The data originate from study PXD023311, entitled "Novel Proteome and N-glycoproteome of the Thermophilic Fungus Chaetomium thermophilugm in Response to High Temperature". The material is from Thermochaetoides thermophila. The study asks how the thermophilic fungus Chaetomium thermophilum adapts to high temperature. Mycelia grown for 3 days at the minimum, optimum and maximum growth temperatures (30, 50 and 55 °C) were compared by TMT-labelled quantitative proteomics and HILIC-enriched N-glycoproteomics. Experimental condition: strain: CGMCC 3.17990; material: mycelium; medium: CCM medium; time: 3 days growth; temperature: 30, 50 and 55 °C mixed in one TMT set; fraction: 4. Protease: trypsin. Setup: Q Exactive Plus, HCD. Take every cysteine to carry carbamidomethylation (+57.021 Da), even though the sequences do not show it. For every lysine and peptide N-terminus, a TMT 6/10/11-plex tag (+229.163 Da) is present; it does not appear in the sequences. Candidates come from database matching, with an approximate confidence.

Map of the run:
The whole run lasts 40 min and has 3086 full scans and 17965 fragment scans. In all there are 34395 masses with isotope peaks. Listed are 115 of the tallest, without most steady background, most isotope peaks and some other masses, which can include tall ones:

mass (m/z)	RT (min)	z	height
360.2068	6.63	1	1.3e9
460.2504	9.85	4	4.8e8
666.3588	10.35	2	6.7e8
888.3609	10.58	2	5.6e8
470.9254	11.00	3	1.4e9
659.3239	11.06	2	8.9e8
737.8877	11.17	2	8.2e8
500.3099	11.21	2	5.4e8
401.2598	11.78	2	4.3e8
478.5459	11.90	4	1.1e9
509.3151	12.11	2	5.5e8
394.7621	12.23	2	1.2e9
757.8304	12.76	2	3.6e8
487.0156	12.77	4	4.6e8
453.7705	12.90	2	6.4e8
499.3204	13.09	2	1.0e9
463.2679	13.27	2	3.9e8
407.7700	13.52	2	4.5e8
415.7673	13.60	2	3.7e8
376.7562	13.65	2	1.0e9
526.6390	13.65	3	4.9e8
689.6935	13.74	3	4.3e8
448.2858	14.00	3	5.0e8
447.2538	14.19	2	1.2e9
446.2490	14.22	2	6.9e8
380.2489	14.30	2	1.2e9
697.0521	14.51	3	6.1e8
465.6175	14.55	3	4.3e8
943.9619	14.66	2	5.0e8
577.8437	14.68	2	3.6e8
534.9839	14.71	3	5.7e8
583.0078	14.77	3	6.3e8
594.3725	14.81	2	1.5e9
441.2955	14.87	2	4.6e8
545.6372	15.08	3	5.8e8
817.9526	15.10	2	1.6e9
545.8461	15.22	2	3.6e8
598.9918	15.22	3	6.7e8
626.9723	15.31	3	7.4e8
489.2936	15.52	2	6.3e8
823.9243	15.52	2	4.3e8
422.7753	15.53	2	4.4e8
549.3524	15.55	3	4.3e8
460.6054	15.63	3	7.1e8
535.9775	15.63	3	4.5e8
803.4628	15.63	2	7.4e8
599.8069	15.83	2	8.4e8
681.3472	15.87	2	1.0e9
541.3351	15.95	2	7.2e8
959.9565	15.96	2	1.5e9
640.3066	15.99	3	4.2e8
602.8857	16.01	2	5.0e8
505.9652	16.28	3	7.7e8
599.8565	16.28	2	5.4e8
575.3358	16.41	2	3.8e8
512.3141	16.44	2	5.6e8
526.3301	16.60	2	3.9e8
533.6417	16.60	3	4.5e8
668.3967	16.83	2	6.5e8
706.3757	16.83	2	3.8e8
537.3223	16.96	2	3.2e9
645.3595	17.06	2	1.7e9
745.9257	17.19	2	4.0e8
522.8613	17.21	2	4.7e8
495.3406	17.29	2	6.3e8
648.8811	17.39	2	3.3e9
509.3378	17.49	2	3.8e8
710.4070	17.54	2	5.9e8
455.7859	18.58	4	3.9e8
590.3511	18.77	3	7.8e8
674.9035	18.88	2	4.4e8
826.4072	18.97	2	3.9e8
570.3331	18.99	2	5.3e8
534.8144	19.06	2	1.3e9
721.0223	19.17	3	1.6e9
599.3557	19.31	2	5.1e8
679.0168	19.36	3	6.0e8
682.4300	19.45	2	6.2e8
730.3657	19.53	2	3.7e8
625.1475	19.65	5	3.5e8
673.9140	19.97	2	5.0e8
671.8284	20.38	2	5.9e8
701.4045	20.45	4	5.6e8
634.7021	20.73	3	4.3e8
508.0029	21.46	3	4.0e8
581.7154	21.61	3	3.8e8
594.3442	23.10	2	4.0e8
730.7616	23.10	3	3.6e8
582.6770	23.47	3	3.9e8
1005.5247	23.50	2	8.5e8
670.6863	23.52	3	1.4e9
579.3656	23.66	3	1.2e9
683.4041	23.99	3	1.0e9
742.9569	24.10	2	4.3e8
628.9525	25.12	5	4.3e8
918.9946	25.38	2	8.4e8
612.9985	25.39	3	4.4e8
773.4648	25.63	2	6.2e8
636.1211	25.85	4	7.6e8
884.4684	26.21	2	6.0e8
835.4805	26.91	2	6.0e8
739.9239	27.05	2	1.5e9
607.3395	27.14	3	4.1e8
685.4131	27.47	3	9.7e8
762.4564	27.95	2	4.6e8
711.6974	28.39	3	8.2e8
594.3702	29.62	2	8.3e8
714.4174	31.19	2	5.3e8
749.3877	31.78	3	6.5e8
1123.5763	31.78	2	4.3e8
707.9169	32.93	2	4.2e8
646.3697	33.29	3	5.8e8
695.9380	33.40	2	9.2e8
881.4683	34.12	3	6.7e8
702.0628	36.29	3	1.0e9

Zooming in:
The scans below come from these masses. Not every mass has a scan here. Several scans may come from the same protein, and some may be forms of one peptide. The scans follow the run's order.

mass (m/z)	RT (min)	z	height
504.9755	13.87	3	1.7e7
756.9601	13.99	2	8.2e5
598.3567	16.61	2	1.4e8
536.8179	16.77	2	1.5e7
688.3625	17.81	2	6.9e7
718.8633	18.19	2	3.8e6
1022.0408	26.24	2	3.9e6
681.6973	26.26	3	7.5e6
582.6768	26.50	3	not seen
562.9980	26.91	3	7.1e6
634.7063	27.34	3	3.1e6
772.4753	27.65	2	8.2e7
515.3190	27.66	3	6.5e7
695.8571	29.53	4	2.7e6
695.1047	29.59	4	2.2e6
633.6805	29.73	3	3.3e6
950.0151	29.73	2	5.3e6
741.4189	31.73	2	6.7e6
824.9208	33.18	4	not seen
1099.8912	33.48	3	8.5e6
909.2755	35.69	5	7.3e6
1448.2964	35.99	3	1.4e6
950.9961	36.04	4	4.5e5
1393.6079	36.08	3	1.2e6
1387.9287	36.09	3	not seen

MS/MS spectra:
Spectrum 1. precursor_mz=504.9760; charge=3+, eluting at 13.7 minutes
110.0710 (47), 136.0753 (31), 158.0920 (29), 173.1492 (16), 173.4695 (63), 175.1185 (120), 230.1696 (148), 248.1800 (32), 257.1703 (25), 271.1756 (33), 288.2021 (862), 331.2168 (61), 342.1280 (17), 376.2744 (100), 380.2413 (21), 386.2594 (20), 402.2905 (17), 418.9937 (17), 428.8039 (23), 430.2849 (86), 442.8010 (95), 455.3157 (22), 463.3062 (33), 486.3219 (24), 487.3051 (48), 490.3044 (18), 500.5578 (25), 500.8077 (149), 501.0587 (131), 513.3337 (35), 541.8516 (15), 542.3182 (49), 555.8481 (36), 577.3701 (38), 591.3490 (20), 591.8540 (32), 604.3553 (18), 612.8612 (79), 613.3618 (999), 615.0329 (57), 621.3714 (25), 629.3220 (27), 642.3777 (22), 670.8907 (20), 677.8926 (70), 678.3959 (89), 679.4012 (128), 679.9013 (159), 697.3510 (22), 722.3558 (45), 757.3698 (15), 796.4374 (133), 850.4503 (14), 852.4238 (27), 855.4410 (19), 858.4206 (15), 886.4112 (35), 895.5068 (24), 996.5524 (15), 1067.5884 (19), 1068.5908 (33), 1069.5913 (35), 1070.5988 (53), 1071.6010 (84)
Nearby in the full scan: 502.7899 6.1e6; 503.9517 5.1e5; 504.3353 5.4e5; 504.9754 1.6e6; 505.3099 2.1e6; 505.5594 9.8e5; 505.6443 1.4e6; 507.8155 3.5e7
Match: TVPKPEDIR
Reliability: 99%
Source protein: Inosine/uridine-preferring nucleoside hydrolase domain-containing protein (CTHT_0060110, G0SEY2, Chaetomium thermophilum)
Fragment ions:
* 613.3618 = b7^2+
* 288.2021 = y2
* 230.1696 = intact tag
* 796.4374 = internal PKPED
* 175.1185 = y1
* 442.8010 = b4^2+
* 430.2849 = b2
* 331.2168 = b1
* 542.3182 = y7^2+
* 555.8481 = b6^2+
* 271.1756 = y2-NH3
* 591.8540 = y8^2+
* 158.0920 = y1-NH3
* 629.3220 = y5
* 455.3157 = internal PK
* 604.3553 = b7-H2O^2+
* 342.1280 = internal PED
* 402.2905 = a2

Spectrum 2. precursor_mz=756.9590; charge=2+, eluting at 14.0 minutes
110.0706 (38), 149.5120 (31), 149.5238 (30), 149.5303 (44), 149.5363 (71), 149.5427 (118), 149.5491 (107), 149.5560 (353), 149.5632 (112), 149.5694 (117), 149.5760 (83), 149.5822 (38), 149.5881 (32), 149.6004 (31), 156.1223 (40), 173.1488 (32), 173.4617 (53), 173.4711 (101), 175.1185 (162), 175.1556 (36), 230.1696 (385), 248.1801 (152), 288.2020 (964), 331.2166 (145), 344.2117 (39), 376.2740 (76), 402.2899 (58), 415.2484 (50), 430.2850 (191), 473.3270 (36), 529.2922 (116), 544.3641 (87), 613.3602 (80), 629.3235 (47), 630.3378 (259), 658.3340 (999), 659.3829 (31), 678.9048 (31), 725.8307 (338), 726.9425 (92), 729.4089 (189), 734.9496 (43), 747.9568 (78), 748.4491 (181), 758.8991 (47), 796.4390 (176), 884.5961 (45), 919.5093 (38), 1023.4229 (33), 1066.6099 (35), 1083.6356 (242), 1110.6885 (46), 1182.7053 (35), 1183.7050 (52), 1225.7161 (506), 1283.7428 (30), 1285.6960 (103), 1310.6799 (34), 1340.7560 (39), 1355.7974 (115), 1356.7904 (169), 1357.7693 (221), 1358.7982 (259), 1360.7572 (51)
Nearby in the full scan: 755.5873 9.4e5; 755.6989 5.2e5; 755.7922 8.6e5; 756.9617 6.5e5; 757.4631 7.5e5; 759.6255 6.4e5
The same neutral mass as scan 1, in a different charge state and at about the same time. Recurring here: that scan's b1, b2, b7^2+, y1, y2 and y5.
Match: TVPKPEDIR
Reliability: 99%
Source protein: Inosine/uridine-preferring nucleoside hydrolase domain-containing protein (CTHT_0060110, G0SEY2, Chaetomium thermophilum)
Fragment ions:
* 288.2020 = y2
* 1225.7161 = b7
* 230.1696 = intact tag
* 1083.6356 = y7
* 430.2850 = b2
* 748.4491 = p-NH3^2+
* 796.4390 = internal PKPED
* 175.1185 = y1
* 331.2166 = b1
* 613.3602 = b7^2+
* 747.9568 = p-H2O^2+
* 402.2899 = a2
* 629.3235 = y5
* 1110.6885 = b6
* 884.5961 = b4
* 1066.6099 = y7-NH3
* 1182.7053 = y8

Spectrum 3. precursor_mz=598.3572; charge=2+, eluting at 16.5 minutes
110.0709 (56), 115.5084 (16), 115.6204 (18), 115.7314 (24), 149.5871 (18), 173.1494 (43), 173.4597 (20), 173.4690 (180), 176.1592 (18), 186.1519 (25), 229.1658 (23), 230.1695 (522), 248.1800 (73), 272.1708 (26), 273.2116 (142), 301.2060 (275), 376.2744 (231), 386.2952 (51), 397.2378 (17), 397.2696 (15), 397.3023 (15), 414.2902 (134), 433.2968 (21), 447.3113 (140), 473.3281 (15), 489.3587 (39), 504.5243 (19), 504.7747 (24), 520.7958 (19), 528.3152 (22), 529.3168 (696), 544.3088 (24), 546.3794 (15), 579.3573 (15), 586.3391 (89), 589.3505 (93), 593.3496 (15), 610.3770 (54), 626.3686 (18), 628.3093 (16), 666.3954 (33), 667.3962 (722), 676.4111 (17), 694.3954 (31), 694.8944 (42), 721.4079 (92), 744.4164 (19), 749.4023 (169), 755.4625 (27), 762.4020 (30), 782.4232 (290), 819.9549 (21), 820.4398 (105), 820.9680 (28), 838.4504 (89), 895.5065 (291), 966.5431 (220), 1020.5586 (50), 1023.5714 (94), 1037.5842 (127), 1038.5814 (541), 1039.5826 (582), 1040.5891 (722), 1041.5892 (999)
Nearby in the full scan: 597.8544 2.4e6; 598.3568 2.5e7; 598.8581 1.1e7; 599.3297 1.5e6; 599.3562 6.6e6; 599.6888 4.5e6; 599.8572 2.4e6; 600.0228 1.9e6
Match: ALDGYAK
Reliability: 99%
Source protein: Serine-type peptidase-like protein (CTHT_0045610, G0S9E9, Chaetomium thermophilum)
Fragment ions:
* 667.3962 = y4
* 529.3168 = b3
* 230.1695 = intact tag
* 895.5065 = y6
* 782.4232 = y5
* 301.2060 = b1
* 376.2744 = y1
* 749.4023 = b5
* 273.2116 = a1
* 447.3113 = y2
* 414.2902 = b2
* 820.4398 = b6
* 589.3505 = p-H2O^2+
* 721.4079 = a5
* 586.3391 = b4
* 610.3770 = y3
* 386.2952 = a2
* 593.3496 = y3-NH3

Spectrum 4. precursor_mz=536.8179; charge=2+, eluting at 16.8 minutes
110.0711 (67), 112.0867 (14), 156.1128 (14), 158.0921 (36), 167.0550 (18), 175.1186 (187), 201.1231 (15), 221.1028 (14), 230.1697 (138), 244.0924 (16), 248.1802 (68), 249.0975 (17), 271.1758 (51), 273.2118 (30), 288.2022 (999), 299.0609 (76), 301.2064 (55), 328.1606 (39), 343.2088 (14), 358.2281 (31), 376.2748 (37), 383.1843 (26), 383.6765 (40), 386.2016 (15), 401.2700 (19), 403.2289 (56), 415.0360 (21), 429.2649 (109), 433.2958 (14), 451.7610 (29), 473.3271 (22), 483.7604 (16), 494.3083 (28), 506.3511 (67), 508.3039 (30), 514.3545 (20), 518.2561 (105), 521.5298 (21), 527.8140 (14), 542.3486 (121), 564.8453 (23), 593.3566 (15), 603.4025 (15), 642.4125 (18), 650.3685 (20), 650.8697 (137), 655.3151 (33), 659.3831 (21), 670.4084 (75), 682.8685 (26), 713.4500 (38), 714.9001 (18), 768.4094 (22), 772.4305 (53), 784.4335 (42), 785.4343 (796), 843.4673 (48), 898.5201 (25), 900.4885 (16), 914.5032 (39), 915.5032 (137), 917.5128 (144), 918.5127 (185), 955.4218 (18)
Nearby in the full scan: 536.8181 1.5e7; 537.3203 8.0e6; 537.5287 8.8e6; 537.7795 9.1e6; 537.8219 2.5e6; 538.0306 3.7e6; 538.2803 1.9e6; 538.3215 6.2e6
Match: AGALQDLR
Reliability: 99%
Source protein: Putative recessive suppressor of secretory protein (CTHT_0073800, G0SHY3, Chaetomium thermophilum)
Fragment ions:
* 288.2022 = y2
* 785.4343 = b6
* 175.1186 = y1
* 230.1697 = intact tag
* 542.3486 = b4
* 429.2649 = b3
* 670.4084 = b5
* 403.2289 = y3
* 301.2064 = b1
* 772.4305 = y7
* 271.1758 = y2-NH3
* 158.0921 = y1-NH3
* 358.2281 = b2
* 273.2118 = a1
* 898.5201 = b7
* 768.4094 = b6-NH3
* 514.3545 = a4
* 401.2700 = a3
* 642.4125 = a5
* 244.0924 = internal QD
* 386.2016 = y3-NH3
* 527.8140 = p-H2O^2+
* 112.0867 = immonium R-NH3

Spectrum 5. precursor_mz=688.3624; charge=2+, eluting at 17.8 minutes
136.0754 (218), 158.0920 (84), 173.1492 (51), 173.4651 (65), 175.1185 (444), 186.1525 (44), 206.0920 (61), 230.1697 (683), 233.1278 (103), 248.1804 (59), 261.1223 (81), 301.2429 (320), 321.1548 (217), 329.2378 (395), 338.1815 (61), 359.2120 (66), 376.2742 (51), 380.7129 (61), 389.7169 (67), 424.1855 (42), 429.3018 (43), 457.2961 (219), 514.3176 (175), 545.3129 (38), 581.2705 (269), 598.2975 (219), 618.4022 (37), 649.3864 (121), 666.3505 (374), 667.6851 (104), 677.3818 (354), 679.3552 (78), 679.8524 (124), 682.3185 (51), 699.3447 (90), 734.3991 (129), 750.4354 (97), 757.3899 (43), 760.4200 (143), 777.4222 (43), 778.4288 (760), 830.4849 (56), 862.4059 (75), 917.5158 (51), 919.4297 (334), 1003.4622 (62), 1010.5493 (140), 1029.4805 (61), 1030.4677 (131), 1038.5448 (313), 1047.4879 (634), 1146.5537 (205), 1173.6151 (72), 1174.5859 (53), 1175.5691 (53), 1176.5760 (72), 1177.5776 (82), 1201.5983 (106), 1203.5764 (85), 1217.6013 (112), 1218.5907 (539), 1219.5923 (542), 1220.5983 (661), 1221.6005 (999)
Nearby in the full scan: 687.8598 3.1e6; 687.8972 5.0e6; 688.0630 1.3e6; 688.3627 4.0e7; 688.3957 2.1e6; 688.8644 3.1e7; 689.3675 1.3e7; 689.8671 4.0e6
Match: VQGYTPYYR
Reliability: 99%
Source protein: Serine-type peptidase-like protein (CTHT_0045610, G0S9E9, Chaetomium thermophilum)
Fragment ions:
* 778.4288 = b5
* 230.1697 = intact tag
* 1047.4879 = y8
* 175.1185 = y1
* 329.2378 = b1
* 677.3818 = b4
* 919.4297 = y7
* 301.2429 = a1
* 1038.5448 = b7
* 581.2705 = y4-NH3
* 598.2975 = y4
* 457.2961 = b2
* 136.0754 = immonium Y
* 321.1548 = y2-NH3
* 514.3176 = b3
* 760.4200 = b5-H2O
* 1010.5493 = a7
* 1030.4677 = y8-NH3
* 679.8524 = p-NH3^2+
* 649.3864 = a4
* 1201.5983 = b8
* 233.1278 = internal PY-CO
* 750.4354 = a5
* 699.3447 = y5
* 158.0920 = y1-NH3
* 261.1223 = internal PY
* 679.3552 = p-H2O^2+
* 862.4059 = y6
* 1173.6151 = a8
* 1029.4805 = y8-H2O
* 338.1815 = y2
* 682.3185 = y5-NH3
* 429.3018 = a2
* 424.1855 = internal PYY
Probably mixed in: EVSPDELK [z=2] - y1 376.2742, b3 545.3129, y3 618.4022, b5 757.3899, y5 830.4849, y6 917.5158

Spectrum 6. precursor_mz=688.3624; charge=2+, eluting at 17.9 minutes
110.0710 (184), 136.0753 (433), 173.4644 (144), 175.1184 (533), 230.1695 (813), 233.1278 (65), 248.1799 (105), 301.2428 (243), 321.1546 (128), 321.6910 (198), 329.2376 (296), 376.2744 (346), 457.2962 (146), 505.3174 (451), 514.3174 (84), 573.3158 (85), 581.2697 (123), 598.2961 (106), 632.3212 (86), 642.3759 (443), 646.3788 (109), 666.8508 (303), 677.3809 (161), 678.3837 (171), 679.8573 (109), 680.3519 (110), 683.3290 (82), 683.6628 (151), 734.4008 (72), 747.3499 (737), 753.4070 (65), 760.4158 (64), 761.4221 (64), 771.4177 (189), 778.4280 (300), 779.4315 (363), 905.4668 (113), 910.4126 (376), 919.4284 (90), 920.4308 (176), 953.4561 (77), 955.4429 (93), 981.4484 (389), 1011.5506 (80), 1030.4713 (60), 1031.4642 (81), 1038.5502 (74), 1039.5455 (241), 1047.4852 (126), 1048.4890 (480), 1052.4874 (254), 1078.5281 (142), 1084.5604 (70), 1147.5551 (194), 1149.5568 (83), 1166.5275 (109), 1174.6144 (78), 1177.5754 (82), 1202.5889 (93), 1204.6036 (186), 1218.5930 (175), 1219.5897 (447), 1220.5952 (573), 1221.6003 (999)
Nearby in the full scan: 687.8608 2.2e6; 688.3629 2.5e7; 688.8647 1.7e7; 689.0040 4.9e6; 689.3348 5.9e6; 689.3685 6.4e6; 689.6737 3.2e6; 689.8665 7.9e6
Same precursor as scan 5 and at about the same time. The peaks in common include that scan's b3, b4, b5, b7, y1, y4, y7 and y8.
Match: VQGYTPYYR
Reliability: 99%
Source protein: Serine-type peptidase-like protein (CTHT_0045610, G0S9E9, Chaetomium thermophilum)
Fragment ions:
* 230.1695 = intact tag
* 175.1184 = y1
* 136.0753 = immonium Y
* 778.4280 = b5
* 329.2376 = b1
* 301.2428 = a1
* 677.3809 = b4
* 457.2962 = b2
* 321.1546 = y2-NH3
* 1047.4852 = y8
* 581.2697 = y4-NH3
* 598.2961 = y4
* 919.4284 = y7
* 514.3174 = b3
* 1038.5502 = b7
* 760.4158 = b5-H2O

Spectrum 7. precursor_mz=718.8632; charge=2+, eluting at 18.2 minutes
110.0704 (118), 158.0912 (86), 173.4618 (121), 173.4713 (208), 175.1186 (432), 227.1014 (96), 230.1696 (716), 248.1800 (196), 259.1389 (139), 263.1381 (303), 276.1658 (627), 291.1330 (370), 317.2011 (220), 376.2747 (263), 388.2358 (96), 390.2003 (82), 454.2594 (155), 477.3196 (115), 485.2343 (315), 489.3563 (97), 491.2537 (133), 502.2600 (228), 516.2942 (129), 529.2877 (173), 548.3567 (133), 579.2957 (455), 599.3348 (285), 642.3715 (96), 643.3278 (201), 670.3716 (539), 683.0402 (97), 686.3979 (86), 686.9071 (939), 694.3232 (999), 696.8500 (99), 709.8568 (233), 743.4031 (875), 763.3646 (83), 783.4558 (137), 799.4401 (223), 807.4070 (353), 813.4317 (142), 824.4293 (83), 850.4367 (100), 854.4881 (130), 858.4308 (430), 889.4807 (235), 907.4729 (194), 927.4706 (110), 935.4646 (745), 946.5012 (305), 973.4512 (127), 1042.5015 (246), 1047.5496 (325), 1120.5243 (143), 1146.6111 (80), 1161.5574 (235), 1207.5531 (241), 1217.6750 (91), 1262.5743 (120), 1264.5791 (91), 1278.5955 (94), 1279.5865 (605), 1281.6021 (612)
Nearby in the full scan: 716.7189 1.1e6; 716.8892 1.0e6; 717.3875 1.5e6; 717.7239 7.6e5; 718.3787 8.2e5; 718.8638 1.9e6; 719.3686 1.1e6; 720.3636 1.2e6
Match: SFDDLQPETR
Reliability: 99%
Source protein: Putative phosphoinositide binding protein (CTHT_0051170, G0SDB4, Chaetomium thermophilum)
Fragment ions:
* 694.3232 = b4
* 743.4031 = y6
* 935.4646 = b6
* 230.1696 = intact tag
* 276.1658 = y2
* 579.2957 = b3
* 175.1186 = y1
* 858.4308 = y7
* 807.4070 = b5
* 485.2343 = y4-NH3
* 1161.5574 = b8
* 709.8568 = p-H2O^2+
* 502.2600 = y4
* 317.2011 = b1
* 907.4729 = a6
* 1120.5243 = y9
* 259.1389 = y2-NH3
* 973.4512 = y8
* 158.0912 = y1-NH3

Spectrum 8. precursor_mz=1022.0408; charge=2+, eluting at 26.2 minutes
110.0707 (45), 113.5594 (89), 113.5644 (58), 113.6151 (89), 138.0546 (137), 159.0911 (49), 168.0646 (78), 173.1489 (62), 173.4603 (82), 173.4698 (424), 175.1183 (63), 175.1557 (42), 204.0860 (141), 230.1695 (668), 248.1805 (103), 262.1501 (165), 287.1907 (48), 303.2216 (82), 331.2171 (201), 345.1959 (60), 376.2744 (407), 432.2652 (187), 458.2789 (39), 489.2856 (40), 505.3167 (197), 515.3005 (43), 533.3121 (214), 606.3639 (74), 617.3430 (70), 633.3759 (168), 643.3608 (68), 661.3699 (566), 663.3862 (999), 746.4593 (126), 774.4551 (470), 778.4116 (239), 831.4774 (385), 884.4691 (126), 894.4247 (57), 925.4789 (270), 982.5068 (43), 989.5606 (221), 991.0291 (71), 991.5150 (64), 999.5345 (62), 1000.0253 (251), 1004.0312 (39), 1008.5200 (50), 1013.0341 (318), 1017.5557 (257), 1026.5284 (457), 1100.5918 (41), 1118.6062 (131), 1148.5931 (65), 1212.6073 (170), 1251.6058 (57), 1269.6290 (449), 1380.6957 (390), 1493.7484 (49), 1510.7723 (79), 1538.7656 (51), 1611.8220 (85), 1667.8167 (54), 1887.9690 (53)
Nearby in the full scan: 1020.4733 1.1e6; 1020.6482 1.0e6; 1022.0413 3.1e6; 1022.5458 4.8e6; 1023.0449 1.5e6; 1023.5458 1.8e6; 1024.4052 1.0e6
Match: TTTQLGWTFDGTEK
Reliability: 99%
Source protein: Hydrolase-like protein (CTHT_0039210, G0S3X4, Chaetomium thermophilum)
Fragment ions:
* 663.3862 = y4
* 230.1695 = intact tag
* 661.3699 = b4
* 774.4551 = b5
* 1026.5284 = y7
* 1269.6290 = y9
* 376.2744 = y1
* 1380.6957 = b10
* 831.4774 = b6
* 1013.0341 = p-H2O^2+
* 925.4789 = y6
* 1017.5557 = b7
* 778.4116 = y5
* 989.5606 = a7
* 533.3121 = b3
* 331.2171 = b1
* 505.3167 = y2
* 432.2652 = b2
* 1212.6073 = y8
* 633.3759 = a4
* 1118.6062 = b8
* 746.4593 = a5
* 1611.8220 = y12
* 303.2216 = a1
* 1510.7723 = y11
* 606.3639 = y3
* 643.3608 = b4-H2O
* 1667.8167 = b13
* 1538.7656 = b12
* 1008.5200 = y7-H2O
* 1493.7484 = y11-NH3
* 159.0911 = immonium W
* 515.3005 = b3-H2O
* 1100.5918 = b8-H2O

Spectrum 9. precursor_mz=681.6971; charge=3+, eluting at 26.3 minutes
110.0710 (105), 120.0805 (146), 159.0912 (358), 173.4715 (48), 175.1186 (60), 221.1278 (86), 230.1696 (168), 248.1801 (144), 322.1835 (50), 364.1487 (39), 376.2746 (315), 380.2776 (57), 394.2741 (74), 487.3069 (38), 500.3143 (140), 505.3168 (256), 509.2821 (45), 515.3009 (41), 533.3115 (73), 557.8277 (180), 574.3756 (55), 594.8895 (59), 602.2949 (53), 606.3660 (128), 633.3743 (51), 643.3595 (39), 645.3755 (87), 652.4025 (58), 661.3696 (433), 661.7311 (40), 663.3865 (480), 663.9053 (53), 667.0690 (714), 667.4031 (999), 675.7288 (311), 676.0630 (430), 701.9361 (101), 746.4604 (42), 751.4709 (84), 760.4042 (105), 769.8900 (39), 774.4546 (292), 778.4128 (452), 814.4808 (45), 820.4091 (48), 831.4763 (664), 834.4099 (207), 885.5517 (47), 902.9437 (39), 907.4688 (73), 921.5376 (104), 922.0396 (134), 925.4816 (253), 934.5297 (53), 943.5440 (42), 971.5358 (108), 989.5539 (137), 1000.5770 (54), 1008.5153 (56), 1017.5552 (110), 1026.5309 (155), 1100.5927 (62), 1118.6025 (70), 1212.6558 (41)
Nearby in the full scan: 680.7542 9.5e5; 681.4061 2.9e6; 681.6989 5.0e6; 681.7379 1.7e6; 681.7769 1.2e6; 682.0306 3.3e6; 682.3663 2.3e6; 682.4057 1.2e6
Same neutral mass as scan 8, in a different charge state and at about the same time. Recurring here: that scan's b8, y1, y2, y3, y4, y5, y6 and y7.
Match: TTTQLGWTFDGTEK
Reliability: 99%
Source protein: Hydrolase-like protein (CTHT_0039210, G0S3X4, Chaetomium thermophilum)
Fragment ions:
* 831.4763 = b6
* 663.3865 = y4
* 778.4128 = y5
* 661.3696 = b4
* 159.0912 = immonium W
* 376.2746 = y1
* 774.4546 = b5
* 505.3168 = y2
* 925.4816 = y6
* 230.1696 = intact tag
* 1026.5309 = y7
* 120.0805 = immonium F
* 989.5539 = a7
* 606.3660 = y3
* 1017.5552 = b7
* 760.4042 = y5-H2O
* 645.3755 = y4-H2O
* 533.3115 = b3
* 907.4688 = y6-H2O
* 1118.6025 = b8
* 1100.5927 = b8-H2O
* 1008.5153 = y7-H2O
* 633.3743 = a4
* 746.4604 = a5
* 515.3009 = b3-H2O
* 643.3595 = b4-H2O
* 364.1487 = internal TFD
* 487.3069 = y2-H2O

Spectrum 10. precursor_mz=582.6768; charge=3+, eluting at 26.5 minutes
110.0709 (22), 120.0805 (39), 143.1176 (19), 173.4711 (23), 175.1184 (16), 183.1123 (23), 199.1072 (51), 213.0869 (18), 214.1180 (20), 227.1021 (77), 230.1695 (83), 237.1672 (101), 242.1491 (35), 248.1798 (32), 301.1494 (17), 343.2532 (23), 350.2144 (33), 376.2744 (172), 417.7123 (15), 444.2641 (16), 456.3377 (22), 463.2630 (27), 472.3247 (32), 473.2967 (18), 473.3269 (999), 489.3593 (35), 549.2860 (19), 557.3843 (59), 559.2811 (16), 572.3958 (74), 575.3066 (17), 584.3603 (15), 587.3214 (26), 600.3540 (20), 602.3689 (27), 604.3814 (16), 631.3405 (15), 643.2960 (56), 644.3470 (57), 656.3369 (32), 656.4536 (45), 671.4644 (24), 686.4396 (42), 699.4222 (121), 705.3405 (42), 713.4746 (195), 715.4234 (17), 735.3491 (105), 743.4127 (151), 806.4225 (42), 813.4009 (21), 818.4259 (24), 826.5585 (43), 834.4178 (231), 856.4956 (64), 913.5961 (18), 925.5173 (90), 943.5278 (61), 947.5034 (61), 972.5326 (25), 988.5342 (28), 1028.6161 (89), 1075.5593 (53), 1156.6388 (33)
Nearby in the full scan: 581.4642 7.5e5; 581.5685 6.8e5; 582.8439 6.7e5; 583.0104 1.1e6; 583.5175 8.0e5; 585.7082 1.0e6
Match: unassigned

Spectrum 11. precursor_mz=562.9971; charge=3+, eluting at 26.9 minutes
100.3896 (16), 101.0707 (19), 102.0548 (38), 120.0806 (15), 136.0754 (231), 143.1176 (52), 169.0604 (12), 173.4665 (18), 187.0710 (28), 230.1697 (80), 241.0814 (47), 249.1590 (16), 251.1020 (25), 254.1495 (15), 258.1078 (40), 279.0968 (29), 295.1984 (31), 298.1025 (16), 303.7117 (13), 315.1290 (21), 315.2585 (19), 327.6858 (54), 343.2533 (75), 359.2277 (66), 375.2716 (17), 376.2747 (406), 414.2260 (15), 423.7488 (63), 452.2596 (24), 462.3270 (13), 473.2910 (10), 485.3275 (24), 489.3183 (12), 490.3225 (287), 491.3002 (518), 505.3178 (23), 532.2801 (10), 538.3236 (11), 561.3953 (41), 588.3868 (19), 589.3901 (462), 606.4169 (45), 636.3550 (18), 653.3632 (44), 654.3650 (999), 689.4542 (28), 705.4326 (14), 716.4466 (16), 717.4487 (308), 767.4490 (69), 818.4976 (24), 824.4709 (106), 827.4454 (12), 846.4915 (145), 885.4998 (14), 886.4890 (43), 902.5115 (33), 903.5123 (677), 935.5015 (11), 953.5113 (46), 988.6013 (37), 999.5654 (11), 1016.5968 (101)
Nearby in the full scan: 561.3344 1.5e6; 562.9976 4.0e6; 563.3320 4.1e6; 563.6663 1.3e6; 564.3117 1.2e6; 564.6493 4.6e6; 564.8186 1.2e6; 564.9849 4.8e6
Match: none found

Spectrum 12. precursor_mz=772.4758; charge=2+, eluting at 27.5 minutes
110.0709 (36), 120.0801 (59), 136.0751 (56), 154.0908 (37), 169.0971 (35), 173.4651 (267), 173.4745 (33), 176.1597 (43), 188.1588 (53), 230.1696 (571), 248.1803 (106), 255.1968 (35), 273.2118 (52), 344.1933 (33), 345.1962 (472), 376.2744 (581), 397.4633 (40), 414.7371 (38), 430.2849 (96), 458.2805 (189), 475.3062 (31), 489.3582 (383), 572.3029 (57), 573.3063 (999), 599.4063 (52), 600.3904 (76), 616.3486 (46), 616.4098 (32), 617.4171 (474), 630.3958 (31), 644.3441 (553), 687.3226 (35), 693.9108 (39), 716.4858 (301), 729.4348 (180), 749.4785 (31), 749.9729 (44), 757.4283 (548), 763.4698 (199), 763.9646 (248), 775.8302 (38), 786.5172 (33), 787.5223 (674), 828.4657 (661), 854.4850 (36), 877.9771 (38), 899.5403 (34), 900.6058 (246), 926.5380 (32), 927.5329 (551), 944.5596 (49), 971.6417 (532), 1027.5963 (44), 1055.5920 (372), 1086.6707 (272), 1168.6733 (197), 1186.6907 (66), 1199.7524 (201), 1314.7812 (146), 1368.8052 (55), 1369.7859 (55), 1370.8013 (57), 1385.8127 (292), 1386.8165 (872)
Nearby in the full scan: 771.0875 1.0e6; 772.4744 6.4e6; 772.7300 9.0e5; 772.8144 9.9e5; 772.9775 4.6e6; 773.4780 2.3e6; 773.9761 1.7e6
Match: DIDAIAVQLK
Reliability: 99%
Source protein: Uncharacterized protein (CTHT_0011220, G0S0U0, Chaetomium thermophilum)
Fragment ions:
* 573.3063 = b3
* 787.5223 = y5
* 828.4657 = b6
* 376.2744 = y1
* 230.1696 = intact tag
* 644.3441 = b4
* 927.5329 = b7
* 757.4283 = b5
* 971.6417 = y7
* 617.4171 = y3
* 345.1962 = b1
* 489.3582 = y2
* 1055.5920 = b8
* 716.4858 = y4
* 1086.6707 = y8
* 763.9646 = p-NH3^2+
* 900.6058 = y6
* 1199.7524 = y9
* 763.4698 = p-H2O^2+
* 1168.6733 = b9
* 458.2805 = b2
* 729.4348 = a5
* 430.2849 = a2
* 599.4063 = y3-H2O
* 616.3486 = a4
* 1027.5963 = a8
* 899.5403 = a7

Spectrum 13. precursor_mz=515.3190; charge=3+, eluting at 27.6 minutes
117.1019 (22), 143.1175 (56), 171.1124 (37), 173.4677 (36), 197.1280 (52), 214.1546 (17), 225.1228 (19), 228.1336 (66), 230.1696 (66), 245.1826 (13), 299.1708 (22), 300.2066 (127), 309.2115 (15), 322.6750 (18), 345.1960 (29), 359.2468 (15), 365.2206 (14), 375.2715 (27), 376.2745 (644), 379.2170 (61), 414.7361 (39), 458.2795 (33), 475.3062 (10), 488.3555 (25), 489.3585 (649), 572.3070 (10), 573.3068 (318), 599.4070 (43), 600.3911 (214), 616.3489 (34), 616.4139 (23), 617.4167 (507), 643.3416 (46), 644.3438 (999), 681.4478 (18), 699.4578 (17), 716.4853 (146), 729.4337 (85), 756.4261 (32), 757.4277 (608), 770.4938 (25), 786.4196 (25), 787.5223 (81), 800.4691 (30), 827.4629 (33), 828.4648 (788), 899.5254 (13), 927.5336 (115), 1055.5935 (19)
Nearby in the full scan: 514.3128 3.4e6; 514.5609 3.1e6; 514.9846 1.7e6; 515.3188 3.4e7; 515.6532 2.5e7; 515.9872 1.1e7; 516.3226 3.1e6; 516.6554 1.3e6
The same neutral mass as scan 12, at another charge and at about the same time. Shared peaks include scan 12's b6, b7, b8, y1, y2, y3, y4 and y5.
Match: DIDAIAVQLK
Reliability: 99%
Source protein: Uncharacterized protein (CTHT_0011220, G0S0U0, Chaetomium thermophilum)
Fragment ions:
* 644.3438 = b4
* 828.4648 = b6
* 489.3585 = y2
* 376.2745 = y1
* 757.4277 = b5
* 617.4167 = y3
* 573.3068 = b3
* 716.4853 = y4
* 927.5336 = b7
* 729.4337 = a5
* 787.5223 = y5
* 228.1336 = internal VQ
* 230.1696 = intact tag
* 143.1175 = internal AV-CO
* 599.4070 = y3-H2O
* 171.1124 = internal AV
* 616.3489 = a4
* 458.2795 = b2
* 800.4691 = a6
* 345.1960 = b1
* 770.4938 = y5-NH3
* 299.1708 = internal AVQ
* 1055.5935 = b8
* 699.4578 = y4-NH3
* 309.2115 = y3^2+
* 359.2468 = y1-NH3
* 245.1826 = y2^2+

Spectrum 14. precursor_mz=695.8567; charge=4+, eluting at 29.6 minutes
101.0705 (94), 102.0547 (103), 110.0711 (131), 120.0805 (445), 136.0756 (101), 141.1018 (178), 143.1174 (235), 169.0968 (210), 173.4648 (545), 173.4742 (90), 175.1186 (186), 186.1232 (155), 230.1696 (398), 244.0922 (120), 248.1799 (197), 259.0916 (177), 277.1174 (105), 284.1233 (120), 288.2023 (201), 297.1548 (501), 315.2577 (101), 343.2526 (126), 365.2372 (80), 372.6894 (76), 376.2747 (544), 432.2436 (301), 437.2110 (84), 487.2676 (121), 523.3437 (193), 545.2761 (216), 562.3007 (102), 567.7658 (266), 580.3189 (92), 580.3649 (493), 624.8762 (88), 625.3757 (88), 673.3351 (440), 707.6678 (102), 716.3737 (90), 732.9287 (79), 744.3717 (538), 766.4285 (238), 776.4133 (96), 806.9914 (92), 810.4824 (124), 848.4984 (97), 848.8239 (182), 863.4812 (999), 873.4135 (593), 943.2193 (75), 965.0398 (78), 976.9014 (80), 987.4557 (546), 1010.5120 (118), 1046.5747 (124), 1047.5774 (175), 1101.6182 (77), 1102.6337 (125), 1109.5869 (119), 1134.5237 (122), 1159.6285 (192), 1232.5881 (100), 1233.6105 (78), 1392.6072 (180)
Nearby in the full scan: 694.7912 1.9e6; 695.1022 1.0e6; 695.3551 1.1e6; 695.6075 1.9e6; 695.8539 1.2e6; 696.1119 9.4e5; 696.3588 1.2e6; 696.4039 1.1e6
Match: AEDQAENFEEILPAQPADGFK at M+3
Reliability: 99%
Source protein: Histone acetyltransferase type B catalytic subunit (CTHT_0069790, G0SHF0, Chaetomium thermophilum)
Fragment ions:
* 863.4812 = y6
* 873.4135 = b6
* 987.4557 = b7
* 376.2747 = y1
* 744.3717 = b5
* 297.1548 = internal PAQ
* 580.3649 = y3
* 120.0805 = immonium F
* 673.3351 = b4
* 230.1696 = intact tag
* 432.2436 = y6^2+
* 766.4285 = y5
* 545.2761 = b3
* 169.0968 = internal PA
* 523.3437 = y2
* 1159.6285 = y9
* 1392.6072 = b10
* 141.1018 = internal PA-CO
* 259.0916 = internal EE
* 1134.5237 = b8
* 487.2676 = y7-H2O^2+
* 284.1233 = internal PAD
* 244.0922 = internal DQ
* 277.1174 = internal FE
* 102.0547 = immonium E
* 101.0705 = immonium Q
* 580.3189 = y9^2+
* 716.3737 = a5

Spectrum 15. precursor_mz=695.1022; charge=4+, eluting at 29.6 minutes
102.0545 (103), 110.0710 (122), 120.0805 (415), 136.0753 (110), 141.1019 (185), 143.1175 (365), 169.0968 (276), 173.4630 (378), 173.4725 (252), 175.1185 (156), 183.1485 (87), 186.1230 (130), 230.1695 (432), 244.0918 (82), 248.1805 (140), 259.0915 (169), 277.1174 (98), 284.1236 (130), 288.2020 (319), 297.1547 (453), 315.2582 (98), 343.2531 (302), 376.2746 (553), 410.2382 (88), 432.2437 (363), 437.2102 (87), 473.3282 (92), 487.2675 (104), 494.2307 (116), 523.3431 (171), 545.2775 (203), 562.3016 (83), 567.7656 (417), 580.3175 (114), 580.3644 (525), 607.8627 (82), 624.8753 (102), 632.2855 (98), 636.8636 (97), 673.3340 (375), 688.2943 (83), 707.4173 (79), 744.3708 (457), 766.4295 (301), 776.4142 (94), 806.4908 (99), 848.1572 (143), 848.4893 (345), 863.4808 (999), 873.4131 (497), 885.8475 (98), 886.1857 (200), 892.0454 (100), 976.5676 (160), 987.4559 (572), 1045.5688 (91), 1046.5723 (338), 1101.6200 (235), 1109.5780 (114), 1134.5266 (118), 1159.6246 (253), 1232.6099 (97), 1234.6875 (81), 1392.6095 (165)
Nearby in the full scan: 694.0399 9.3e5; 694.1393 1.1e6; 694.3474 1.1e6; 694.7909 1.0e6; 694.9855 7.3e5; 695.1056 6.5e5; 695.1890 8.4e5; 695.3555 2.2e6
Match: AEDQAENFEEILPAQPADGFK
Reliability: 99%
Source protein: Histone acetyltransferase type B catalytic subunit (CTHT_0069790, G0SHF0, Chaetomium thermophilum)
Fragment ions:
* 863.4808 = y6
* 987.4559 = b7
* 376.2746 = y1
* 580.3644 = y3
* 873.4131 = b6
* 744.3708 = b5
* 297.1547 = internal PAQ
* 230.1695 = intact tag
* 120.0805 = immonium F
* 673.3340 = b4
* 432.2437 = y6^2+
* 766.4295 = y5
* 169.0968 = internal PA
* 1159.6246 = y9
* 545.2775 = b3
* 141.1019 = internal PA-CO
* 523.3431 = y2
* 259.0915 = internal EE
* 1392.6095 = b10
* 284.1236 = internal PAD
* 1134.5266 = b8
* 580.3175 = y9^2+
* 487.2675 = y7-H2O^2+
* 102.0545 = immonium E
* 277.1174 = internal FE
* 636.8636 = y10^2+
* 410.2382 = internal LPAQ
* 244.0918 = internal DQ

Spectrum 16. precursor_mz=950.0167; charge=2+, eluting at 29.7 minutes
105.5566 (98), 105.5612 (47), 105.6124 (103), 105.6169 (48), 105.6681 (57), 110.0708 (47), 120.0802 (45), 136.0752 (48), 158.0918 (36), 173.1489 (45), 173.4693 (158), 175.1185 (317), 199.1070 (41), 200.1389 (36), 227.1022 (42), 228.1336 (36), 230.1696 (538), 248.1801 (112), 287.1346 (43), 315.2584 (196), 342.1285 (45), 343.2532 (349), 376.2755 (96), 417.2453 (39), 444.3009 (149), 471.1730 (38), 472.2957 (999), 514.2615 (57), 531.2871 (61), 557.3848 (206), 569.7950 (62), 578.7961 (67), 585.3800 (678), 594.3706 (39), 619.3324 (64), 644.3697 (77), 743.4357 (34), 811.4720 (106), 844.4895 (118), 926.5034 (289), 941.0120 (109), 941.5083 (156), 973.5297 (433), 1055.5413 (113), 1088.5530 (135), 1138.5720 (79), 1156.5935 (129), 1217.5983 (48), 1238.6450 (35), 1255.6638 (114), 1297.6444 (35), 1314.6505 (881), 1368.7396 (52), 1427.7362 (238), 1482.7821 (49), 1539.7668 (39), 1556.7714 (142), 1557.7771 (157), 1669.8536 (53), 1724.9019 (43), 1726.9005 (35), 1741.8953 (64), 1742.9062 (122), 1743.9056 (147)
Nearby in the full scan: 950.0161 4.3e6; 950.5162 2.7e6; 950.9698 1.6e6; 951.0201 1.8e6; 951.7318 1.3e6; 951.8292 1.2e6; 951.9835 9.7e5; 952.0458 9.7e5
Match: LELPEDETVLNLER
Reliability: 99%
Source protein: Putative cohesin complex protein (CTHT_0056640, G0SCB6, Chaetomium thermophilum)
Fragment ions:
* 472.2957 = b2
* 1314.6505 = y11
* 585.3800 = b3
* 230.1696 = intact tag
* 973.5297 = y8
* 343.2532 = b1
* 175.1185 = y1
* 926.5034 = b6
* 1427.7362 = y12
* 557.3848 = a3
* 315.2584 = a1
* 1557.7771 = y13 13C
* 941.5083 = p-NH3^2+
* 444.3009 = a2
* 1556.7714 = y13
* 1088.5530 = y9
* 1156.5935 = b8
* 844.4895 = y7
* 1255.6638 = b9
* 1055.5413 = b7
* 941.0120 = p-H2O^2+
* 811.4720 = b5
* 1138.5720 = b8-H2O
* 644.3697 = y5
* 531.2871 = y4
* 514.2615 = y4-NH3
* 1368.7396 = b10
* 1482.7821 = b11
* 1217.5983 = y10
* 342.1285 = internal PED
* 1724.9019 = b13
* 287.1346 = y2-NH3
* 227.1022 = internal PE
* 199.1070 = internal PE-CO
* 417.2453 = y3
* 1539.7668 = y13-NH3
* 471.1730 = internal PEDE
* 200.1389 = internal LN-CO
* 158.0918 = y1-NH3
* 228.1336 = internal LN
* 743.4357 = y6

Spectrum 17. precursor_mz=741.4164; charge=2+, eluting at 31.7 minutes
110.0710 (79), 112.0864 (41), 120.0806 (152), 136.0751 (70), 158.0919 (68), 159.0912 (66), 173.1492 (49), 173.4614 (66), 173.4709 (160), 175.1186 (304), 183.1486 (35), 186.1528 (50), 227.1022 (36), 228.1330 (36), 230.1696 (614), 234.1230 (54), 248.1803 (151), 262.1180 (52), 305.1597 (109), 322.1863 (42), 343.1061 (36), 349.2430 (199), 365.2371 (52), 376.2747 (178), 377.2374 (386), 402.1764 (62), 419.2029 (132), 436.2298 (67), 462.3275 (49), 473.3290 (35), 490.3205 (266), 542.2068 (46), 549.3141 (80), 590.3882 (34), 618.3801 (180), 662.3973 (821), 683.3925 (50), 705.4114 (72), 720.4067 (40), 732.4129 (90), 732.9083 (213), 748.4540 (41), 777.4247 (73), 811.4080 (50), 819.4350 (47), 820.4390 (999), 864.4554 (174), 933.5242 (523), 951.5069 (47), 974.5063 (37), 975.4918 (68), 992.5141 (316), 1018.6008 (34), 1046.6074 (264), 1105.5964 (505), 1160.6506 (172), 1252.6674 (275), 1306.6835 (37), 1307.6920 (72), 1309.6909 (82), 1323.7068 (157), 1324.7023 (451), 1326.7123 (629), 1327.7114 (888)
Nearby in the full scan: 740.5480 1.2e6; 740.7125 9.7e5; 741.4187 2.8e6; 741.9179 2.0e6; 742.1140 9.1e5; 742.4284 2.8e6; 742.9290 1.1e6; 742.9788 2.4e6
Match: FLQSDLINFR
Reliability: 99%
Source protein: Putative recessive suppressor of secretory protein (CTHT_0073800, G0SHY3, Chaetomium thermophilum)
Fragment ions:
* 820.4390 = b5
* 662.3973 = y5
* 230.1696 = intact tag
* 933.5242 = b6
* 1105.5964 = y9
* 377.2374 = b1
* 992.5141 = y8
* 175.1186 = y1
* 490.3205 = b2
* 1046.6074 = b7
* 732.9083 = p-NH3^2+
* 349.2430 = a1
* 618.3801 = b3
* 864.4554 = y7
* 1160.6506 = b8
* 120.0806 = immonium F
* 419.2029 = y3-NH3
* 305.1597 = y2-NH3
* 732.4129 = p-H2O^2+
* 549.3141 = y4
* 777.4247 = y6
* 705.4114 = b4
* 975.4918 = y8-NH3
* 158.0919 = y1-NH3
* 436.2298 = y3
* 234.1230 = internal NF-CO
* 262.1180 = internal NF
* 462.3275 = a2
* 322.1863 = y2
* 112.0864 = immonium R-NH3
* 974.5063 = y8-H2O
* 228.1330 = internal IN
* 590.3882 = a3

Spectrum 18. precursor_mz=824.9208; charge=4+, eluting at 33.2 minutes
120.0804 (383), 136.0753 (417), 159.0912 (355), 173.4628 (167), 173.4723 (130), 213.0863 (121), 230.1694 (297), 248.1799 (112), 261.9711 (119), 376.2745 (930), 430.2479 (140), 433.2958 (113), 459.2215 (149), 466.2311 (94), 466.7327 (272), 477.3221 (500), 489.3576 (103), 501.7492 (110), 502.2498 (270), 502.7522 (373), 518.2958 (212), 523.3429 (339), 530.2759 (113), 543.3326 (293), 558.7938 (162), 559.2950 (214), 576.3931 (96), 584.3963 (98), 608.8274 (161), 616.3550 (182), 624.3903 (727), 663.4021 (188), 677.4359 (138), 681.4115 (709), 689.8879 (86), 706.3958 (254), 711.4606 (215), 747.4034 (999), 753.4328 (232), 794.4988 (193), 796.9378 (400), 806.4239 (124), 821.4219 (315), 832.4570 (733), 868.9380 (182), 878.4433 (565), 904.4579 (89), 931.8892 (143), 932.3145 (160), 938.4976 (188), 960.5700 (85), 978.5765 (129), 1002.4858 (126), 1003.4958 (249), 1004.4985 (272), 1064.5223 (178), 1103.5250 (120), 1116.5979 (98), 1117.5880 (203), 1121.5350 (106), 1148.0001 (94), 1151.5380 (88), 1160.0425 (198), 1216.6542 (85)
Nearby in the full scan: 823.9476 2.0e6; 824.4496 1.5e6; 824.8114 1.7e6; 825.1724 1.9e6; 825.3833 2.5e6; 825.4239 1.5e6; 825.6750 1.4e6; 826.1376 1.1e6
Match: AEIYN[Deamidated]GWGTFDQLIDHNNPSLGTFK
Reliability: 99%
Source protein: Serine-type peptidase-like protein (CTHT_0045610, G0S9E9, Chaetomium thermophilum)
Fragment ions:
* 376.2745 = y1
* 624.3903 = y3
* 681.4115 = y4
* 878.4433 = b6
* 136.0753 = immonium Y
* 120.0804 = immonium F
* 159.0912 = immonium W
* 523.3429 = y2
* 821.4219 = b5
* 230.1694 = intact tag
* 543.3326 = b3
* 706.3958 = b4
* 1160.0425 = b18^2+
* 794.4988 = y5
* 663.4021 = y4-H2O
* 1064.5223 = b7
* 430.2479 = b2
* 978.5765 = y7
* 1103.5250 = b8-H2O
* 1121.5350 = b8
* 1151.5380 = b18-NH3^2+
* 960.5700 = y7-H2O

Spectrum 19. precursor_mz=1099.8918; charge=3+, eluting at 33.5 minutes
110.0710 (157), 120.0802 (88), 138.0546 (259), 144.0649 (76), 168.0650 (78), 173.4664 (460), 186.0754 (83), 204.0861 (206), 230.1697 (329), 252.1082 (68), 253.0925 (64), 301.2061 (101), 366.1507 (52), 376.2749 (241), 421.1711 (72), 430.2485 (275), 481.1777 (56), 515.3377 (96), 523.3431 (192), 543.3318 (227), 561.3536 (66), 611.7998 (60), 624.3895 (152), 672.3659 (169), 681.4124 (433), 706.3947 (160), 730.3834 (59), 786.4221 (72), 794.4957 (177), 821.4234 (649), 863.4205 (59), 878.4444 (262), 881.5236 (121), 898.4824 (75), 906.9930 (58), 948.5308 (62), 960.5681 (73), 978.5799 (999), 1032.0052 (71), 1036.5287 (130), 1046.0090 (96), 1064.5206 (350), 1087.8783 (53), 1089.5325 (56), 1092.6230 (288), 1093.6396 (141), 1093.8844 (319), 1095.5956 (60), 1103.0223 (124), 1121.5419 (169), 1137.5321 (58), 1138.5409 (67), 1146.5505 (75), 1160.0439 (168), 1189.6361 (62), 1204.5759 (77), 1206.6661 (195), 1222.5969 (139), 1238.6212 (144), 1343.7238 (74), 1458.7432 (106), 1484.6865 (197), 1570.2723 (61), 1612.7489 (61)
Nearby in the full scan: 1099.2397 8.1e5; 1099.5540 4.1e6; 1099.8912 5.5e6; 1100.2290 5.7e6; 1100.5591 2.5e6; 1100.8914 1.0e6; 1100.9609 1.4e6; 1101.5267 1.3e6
Match: AEIYN[Deamidated]GWGTFDQLIDHNNPSLGTFK at M+1
Reliability: 90%
Source protein: Serine-type peptidase-like protein (CTHT_0045610, G0S9E9, Chaetomium thermophilum)
Fragment ions:
* 978.5799 = y7
* 821.4234 = b5
* 681.4124 = y4
* 1064.5206 = b7
* 230.1697 = intact tag
* 1093.8844 = p-NH3^3+
* 1092.6230 = y8
* 430.2485 = b2
* 878.4444 = b6
* 376.2749 = y1
* 543.3318 = b3
* 1484.6865 = b11
* 1206.6661 = y9
* 523.3431 = y2
* 794.4957 = y5
* 1121.5419 = b8
* 672.3659 = y10^2+
* 1160.0439 = b18^2+
* 706.3947 = b4
* 110.0710 = immonium H
* 624.3895 = y3
* 1238.6212 = y20^2+
* 1222.5969 = b9
* 1036.5287 = a7
* 1103.0223 = b17^2+
* 881.5236 = y6
* 1458.7432 = y11
* 301.2061 = b1
* 1046.0090 = b16^2+
* 515.3377 = a3
* 120.0802 = immonium F
* 1204.5759 = b9-H2O
* 898.4824 = y14-NH3^2+
* 1343.7238 = y10
* 960.5681 = y7-H2O
* 421.1711 = internal GTFD
* 786.4221 = y12^2+
* 252.1082 = internal HN
* 253.0925 = internal DH
* 1189.6361 = y9-NH3
* 1612.7489 = b12
* 906.9930 = y14^2+
* 481.1777 = internal DHNN
* 366.1507 = internal HNN

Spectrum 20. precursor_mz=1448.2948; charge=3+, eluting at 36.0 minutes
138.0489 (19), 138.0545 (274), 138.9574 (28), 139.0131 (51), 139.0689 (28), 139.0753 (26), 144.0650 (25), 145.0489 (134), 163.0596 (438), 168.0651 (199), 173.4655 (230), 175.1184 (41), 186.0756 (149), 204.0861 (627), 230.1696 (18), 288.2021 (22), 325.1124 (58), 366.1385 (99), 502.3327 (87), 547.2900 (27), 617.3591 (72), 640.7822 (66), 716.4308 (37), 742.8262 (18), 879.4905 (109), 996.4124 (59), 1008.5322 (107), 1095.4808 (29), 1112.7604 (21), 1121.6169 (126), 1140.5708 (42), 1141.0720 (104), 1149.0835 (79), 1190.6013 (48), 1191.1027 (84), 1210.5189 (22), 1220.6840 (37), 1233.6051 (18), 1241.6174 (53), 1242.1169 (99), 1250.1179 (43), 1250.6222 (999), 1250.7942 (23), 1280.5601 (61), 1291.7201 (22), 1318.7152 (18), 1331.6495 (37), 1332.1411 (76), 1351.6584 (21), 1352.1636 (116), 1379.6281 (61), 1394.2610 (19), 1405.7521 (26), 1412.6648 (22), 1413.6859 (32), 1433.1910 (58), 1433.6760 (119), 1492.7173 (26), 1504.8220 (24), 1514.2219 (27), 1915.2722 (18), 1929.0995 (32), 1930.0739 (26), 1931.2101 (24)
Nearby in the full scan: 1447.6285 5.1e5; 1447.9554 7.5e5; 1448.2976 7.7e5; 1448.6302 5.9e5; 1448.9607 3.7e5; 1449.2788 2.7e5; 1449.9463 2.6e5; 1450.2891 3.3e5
Match: NCSSDVNAVIEYVDTILR, glycosylated (about 2044 Da of glycan, composition uncertain), taking the precursor as the M+2 isotope peak
Reliability: 90%
Source protein: Serine-type peptidase-like protein (CTHT_0045610, G0S9E9, Chaetomium thermophilum)
Fragment ions:
* 1250.6222 = Y1^2+
* 204.0861 = HexNAc
* 138.0545 = HexNAc fragment
* 168.0651 = HexNAc-2H2O
* 186.0756 = HexNAc-H2O
* 1121.6169 = y9
* 1352.1636 = Y2^2+
* 879.4905 = y7
* 1008.5322 = y8
* 366.1385 = HexHexNAc
* 502.3327 = y4
* 1149.0835 = Y0^2+
* 617.3591 = y5
* 1433.1910 = Y3^2+
* 175.1184 = y1
* 716.4308 = y6
* 1220.6840 = y10
* 1514.2219 = Y4^2+
* 1405.7521 = y12
* 144.0650 = HexNAc fragment
* 1504.8220 = y13
* 1291.7201 = y11
* 288.2021 = y2
* 230.1696 = intact tag

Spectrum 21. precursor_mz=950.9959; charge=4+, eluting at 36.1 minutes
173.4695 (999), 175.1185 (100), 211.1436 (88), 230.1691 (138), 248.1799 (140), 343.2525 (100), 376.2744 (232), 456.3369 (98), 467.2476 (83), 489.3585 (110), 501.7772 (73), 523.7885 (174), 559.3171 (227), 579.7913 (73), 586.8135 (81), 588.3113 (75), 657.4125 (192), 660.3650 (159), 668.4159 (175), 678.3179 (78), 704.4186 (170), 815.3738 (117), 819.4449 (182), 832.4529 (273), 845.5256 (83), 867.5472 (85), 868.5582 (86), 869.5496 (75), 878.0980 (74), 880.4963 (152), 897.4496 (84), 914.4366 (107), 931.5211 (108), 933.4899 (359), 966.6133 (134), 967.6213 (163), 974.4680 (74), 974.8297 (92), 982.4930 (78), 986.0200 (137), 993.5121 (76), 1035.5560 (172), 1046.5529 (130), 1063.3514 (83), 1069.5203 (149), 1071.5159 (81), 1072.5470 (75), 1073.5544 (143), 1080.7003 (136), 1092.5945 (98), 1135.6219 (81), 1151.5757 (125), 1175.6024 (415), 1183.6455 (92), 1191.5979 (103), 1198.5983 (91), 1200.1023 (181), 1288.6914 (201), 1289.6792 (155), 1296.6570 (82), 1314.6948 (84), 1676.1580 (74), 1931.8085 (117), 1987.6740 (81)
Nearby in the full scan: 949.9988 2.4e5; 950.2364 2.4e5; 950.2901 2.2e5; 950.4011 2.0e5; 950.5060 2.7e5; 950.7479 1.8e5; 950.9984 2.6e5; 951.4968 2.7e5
Match: ITPYDNLELLPPPSADFLASQLEDVTATPISSR at M+1
Reliability: 85%
Source protein: Putative cohesin complex protein (CTHT_0056640, G0SCB6, Chaetomium thermophilum)
Fragment ions:
* 1175.6024 = b8
* 933.4899 = b6
* 832.4529 = y8
* 559.3171 = y5
* 1288.6914 = b9
* 819.4449 = b5
* 1200.1023 = y23^2+
* 704.4186 = b4
* 660.3650 = y6
* 230.1691 = intact tag
* 1046.5529 = b7
* 1151.5757 = y22^2+
* 931.5211 = y9
* 1191.5979 = y23-NH3^2+
* 343.2525 = b1
* 175.1185 = y1
* 579.7913 = y11-NH3^2+

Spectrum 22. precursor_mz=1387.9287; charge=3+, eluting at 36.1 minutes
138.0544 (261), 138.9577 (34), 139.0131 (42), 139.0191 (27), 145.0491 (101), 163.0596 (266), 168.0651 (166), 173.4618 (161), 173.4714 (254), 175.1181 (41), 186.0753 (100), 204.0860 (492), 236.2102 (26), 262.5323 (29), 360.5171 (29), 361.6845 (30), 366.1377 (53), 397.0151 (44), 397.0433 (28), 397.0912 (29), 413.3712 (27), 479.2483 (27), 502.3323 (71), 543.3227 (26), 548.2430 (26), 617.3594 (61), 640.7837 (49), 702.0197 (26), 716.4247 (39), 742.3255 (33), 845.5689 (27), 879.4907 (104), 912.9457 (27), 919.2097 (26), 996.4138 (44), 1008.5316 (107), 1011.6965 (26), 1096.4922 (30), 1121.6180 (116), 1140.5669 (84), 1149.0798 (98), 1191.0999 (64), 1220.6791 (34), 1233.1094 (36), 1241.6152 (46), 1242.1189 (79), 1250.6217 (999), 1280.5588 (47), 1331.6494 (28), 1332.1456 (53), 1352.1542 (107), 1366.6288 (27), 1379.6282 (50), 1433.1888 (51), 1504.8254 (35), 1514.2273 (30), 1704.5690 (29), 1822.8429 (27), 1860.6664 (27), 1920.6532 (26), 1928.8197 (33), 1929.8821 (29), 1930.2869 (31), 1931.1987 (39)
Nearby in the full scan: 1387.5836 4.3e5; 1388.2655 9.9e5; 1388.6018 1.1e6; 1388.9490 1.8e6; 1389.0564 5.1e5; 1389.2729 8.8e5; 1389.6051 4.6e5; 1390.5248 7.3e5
Match: N[Glycan:HexNAc2Hex9]CSSDVNAVIEYVDTILR
Reliability: 90%
Source protein: Serine-type peptidase-like protein (CTHT_0045610, G0S9E9, Chaetomium thermophilum)
Fragment ions:
* 1250.6217 = Y1^2+
* 204.0860 = HexNAc
* 138.0544 = HexNAc fragment
* 168.0651 = HexNAc-2H2O
* 1121.6180 = y9
* 1008.5316 = y8
* 1352.1542 = Y2^2+
* 879.4907 = y7
* 186.0753 = HexNAc-H2O
* 1149.0798 = Y0^2+
* 502.3323 = y4
* 617.3594 = y5
* 366.1377 = HexHexNAc
* 1433.1888 = Y3^2+
* 175.1181 = y1
* 716.4247 = y6
* 1504.8254 = y13
* 1220.6791 = y10
* 1514.2273 = Y4^2+

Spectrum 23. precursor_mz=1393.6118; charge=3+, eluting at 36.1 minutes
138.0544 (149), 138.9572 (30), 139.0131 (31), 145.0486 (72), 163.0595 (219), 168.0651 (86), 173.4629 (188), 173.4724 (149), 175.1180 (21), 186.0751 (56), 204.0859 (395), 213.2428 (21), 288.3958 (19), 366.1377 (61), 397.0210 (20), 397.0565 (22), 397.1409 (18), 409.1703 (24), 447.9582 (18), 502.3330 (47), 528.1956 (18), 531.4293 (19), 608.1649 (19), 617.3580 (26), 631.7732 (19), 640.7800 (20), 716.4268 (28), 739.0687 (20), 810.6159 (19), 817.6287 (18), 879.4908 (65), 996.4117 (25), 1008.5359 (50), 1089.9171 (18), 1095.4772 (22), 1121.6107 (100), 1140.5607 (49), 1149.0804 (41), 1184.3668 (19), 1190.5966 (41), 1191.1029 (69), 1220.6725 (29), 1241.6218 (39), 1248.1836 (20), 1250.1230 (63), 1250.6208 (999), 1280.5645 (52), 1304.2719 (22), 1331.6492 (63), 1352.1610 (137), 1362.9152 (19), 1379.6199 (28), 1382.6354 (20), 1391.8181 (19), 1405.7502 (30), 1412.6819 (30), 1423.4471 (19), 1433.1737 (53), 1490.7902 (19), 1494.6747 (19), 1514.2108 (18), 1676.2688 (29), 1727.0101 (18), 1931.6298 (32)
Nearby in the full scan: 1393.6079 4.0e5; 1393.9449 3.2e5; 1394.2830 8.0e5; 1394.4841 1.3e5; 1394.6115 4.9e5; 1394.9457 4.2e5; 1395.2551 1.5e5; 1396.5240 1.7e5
Match: NCSSDVNAVIEYVDTILR carrying about 1882 Da of N-glycan of unsettled composition
Reliability: 90%
Source protein: Serine-type peptidase-like protein (CTHT_0045610, G0S9E9, Chaetomium thermophilum)
Fragment ions:
* 1250.6208 = Y1^2+
* 204.0859 = HexNAc
* 138.0544 = HexNAc fragment
* 1352.1610 = Y2^2+
* 1121.6107 = y9
* 168.0651 = HexNAc-2H2O
* 879.4908 = y7
* 366.1377 = HexHexNAc
* 186.0751 = HexNAc-H2O
* 1433.1737 = Y3^2+
* 1008.5359 = y8
* 502.3330 = y4
* 1149.0804 = Y0^2+
* 1405.7502 = y12
* 1220.6725 = y10
* 716.4268 = y6
* 617.3580 = y5
* 175.1180 = y1
* 528.1956 = Hex2HexNAc
* 1514.2108 = Y4^2+

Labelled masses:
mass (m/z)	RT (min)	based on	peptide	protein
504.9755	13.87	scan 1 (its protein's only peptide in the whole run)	TVPKPEDIR	Inosine/uridine-preferring nucleoside hydrolase domain-containing protein (G0SEY2) (rests on one peptide)
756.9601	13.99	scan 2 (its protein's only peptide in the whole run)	TVPKPEDIR	Inosine/uridine-preferring nucleoside hydrolase domain-containing protein (G0SEY2) (rests on one peptide)
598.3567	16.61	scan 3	ALDGYAK	Serine-type peptidase-like protein (G0S9E9)
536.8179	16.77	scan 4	AGALQDLR	Putative recessive suppressor of secretory protein (G0SHY3)
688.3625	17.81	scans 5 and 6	VQGYTPYYR	Serine-type peptidase-like protein (G0S9E9)
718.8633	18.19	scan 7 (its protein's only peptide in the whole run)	SFDDLQPETR	Putative phosphoinositide binding protein (G0SDB4) (rests on one peptide)
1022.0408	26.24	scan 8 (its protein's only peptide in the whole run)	TTTQLGWTFDGTEK	Hydrolase-like protein (G0S3X4) (rests on one peptide)
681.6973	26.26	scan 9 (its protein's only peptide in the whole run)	TTTQLGWTFDGTEK	Hydrolase-like protein (G0S3X4) (rests on one peptide)
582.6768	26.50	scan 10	unknown	-
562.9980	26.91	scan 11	unknown	-
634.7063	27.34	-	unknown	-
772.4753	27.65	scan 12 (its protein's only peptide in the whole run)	DIDAIAVQLK	Uncharacterized protein (G0S0U0) (rests on one peptide)
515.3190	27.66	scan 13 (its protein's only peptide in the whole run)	DIDAIAVQLK	Uncharacterized protein (G0S0U0) (rests on one peptide)
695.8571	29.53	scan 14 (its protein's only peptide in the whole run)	AEDQAENFEEILPAQPADGFK at M+3	Histone acetyltransferase type B catalytic subunit (G0SHF0) (rests on one peptide)
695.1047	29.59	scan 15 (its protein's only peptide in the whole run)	AEDQAENFEEILPAQPADGFK	Histone acetyltransferase type B catalytic subunit (G0SHF0) (rests on one peptide)
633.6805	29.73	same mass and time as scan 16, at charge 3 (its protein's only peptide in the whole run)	LELPEDETVLNLER	Putative cohesin complex protein (G0SCB6) (rests on one peptide)
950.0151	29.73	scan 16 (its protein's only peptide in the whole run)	LELPEDETVLNLER	Putative cohesin complex protein (G0SCB6) (rests on one peptide)
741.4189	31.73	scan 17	FLQSDLINFR	Putative recessive suppressor of secretory protein (G0SHY3)
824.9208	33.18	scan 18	AEIYN[Deamidated]GWGTFDQLIDHNNPSLGTFK	Serine-type peptidase-like protein (G0S9E9)
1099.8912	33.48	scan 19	AEIYN[Deamidated]GWGTFDQLIDHNNPSLGTFK at M+1	Serine-type peptidase-like protein (G0S9E9)
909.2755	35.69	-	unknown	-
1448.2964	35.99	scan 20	NCSSDVNAVIEYVDTILR with an N-glycan of about 2044 Da, composition not settled, taking the precursor as the M+2 isotope peak	Serine-type peptidase-like protein (G0S9E9)
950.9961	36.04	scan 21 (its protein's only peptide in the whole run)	ITPYDNLELLPPPSADFLASQLEDVTATPISSR at M+1	Putative cohesin complex protein (G0SCB6) (rests on one peptide)
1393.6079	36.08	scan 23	NCSSDVNAVIEYVDTILR with an N-glycan of about 1882 Da, composition not settled	Serine-type peptidase-like protein (G0S9E9)
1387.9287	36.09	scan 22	N[Glycan:HexNAc2Hex9]CSSDVNAVIEYVDTILR	Serine-type peptidase-like protein (G0S9E9)

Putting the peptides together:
- Scans 3, 5, 6, 18, 19, 20, 22 and 23: 4 peptides of Serine-type peptidase-like protein (CTHT_0045610, G0S9E9, Chaetomium thermophilum). These scans cover residues 45-69, 232-249, 294-302 and 329-335 of its 551 residues.
- Scans 4 and 17: 2 peptides of Putative recessive suppressor of secretory protein (CTHT_0073800, G0SHY3, Chaetomium thermophilum). These scans cover residues 164-173 and 540-547 of its 718 residues.
- Scans 16 and 21: 2 peptides of Putative cohesin complex protein (CTHT_0056640, G0SCB6, Chaetomium thermophilum). These scans cover residues 116-148 and 451-464 of its 645 residues.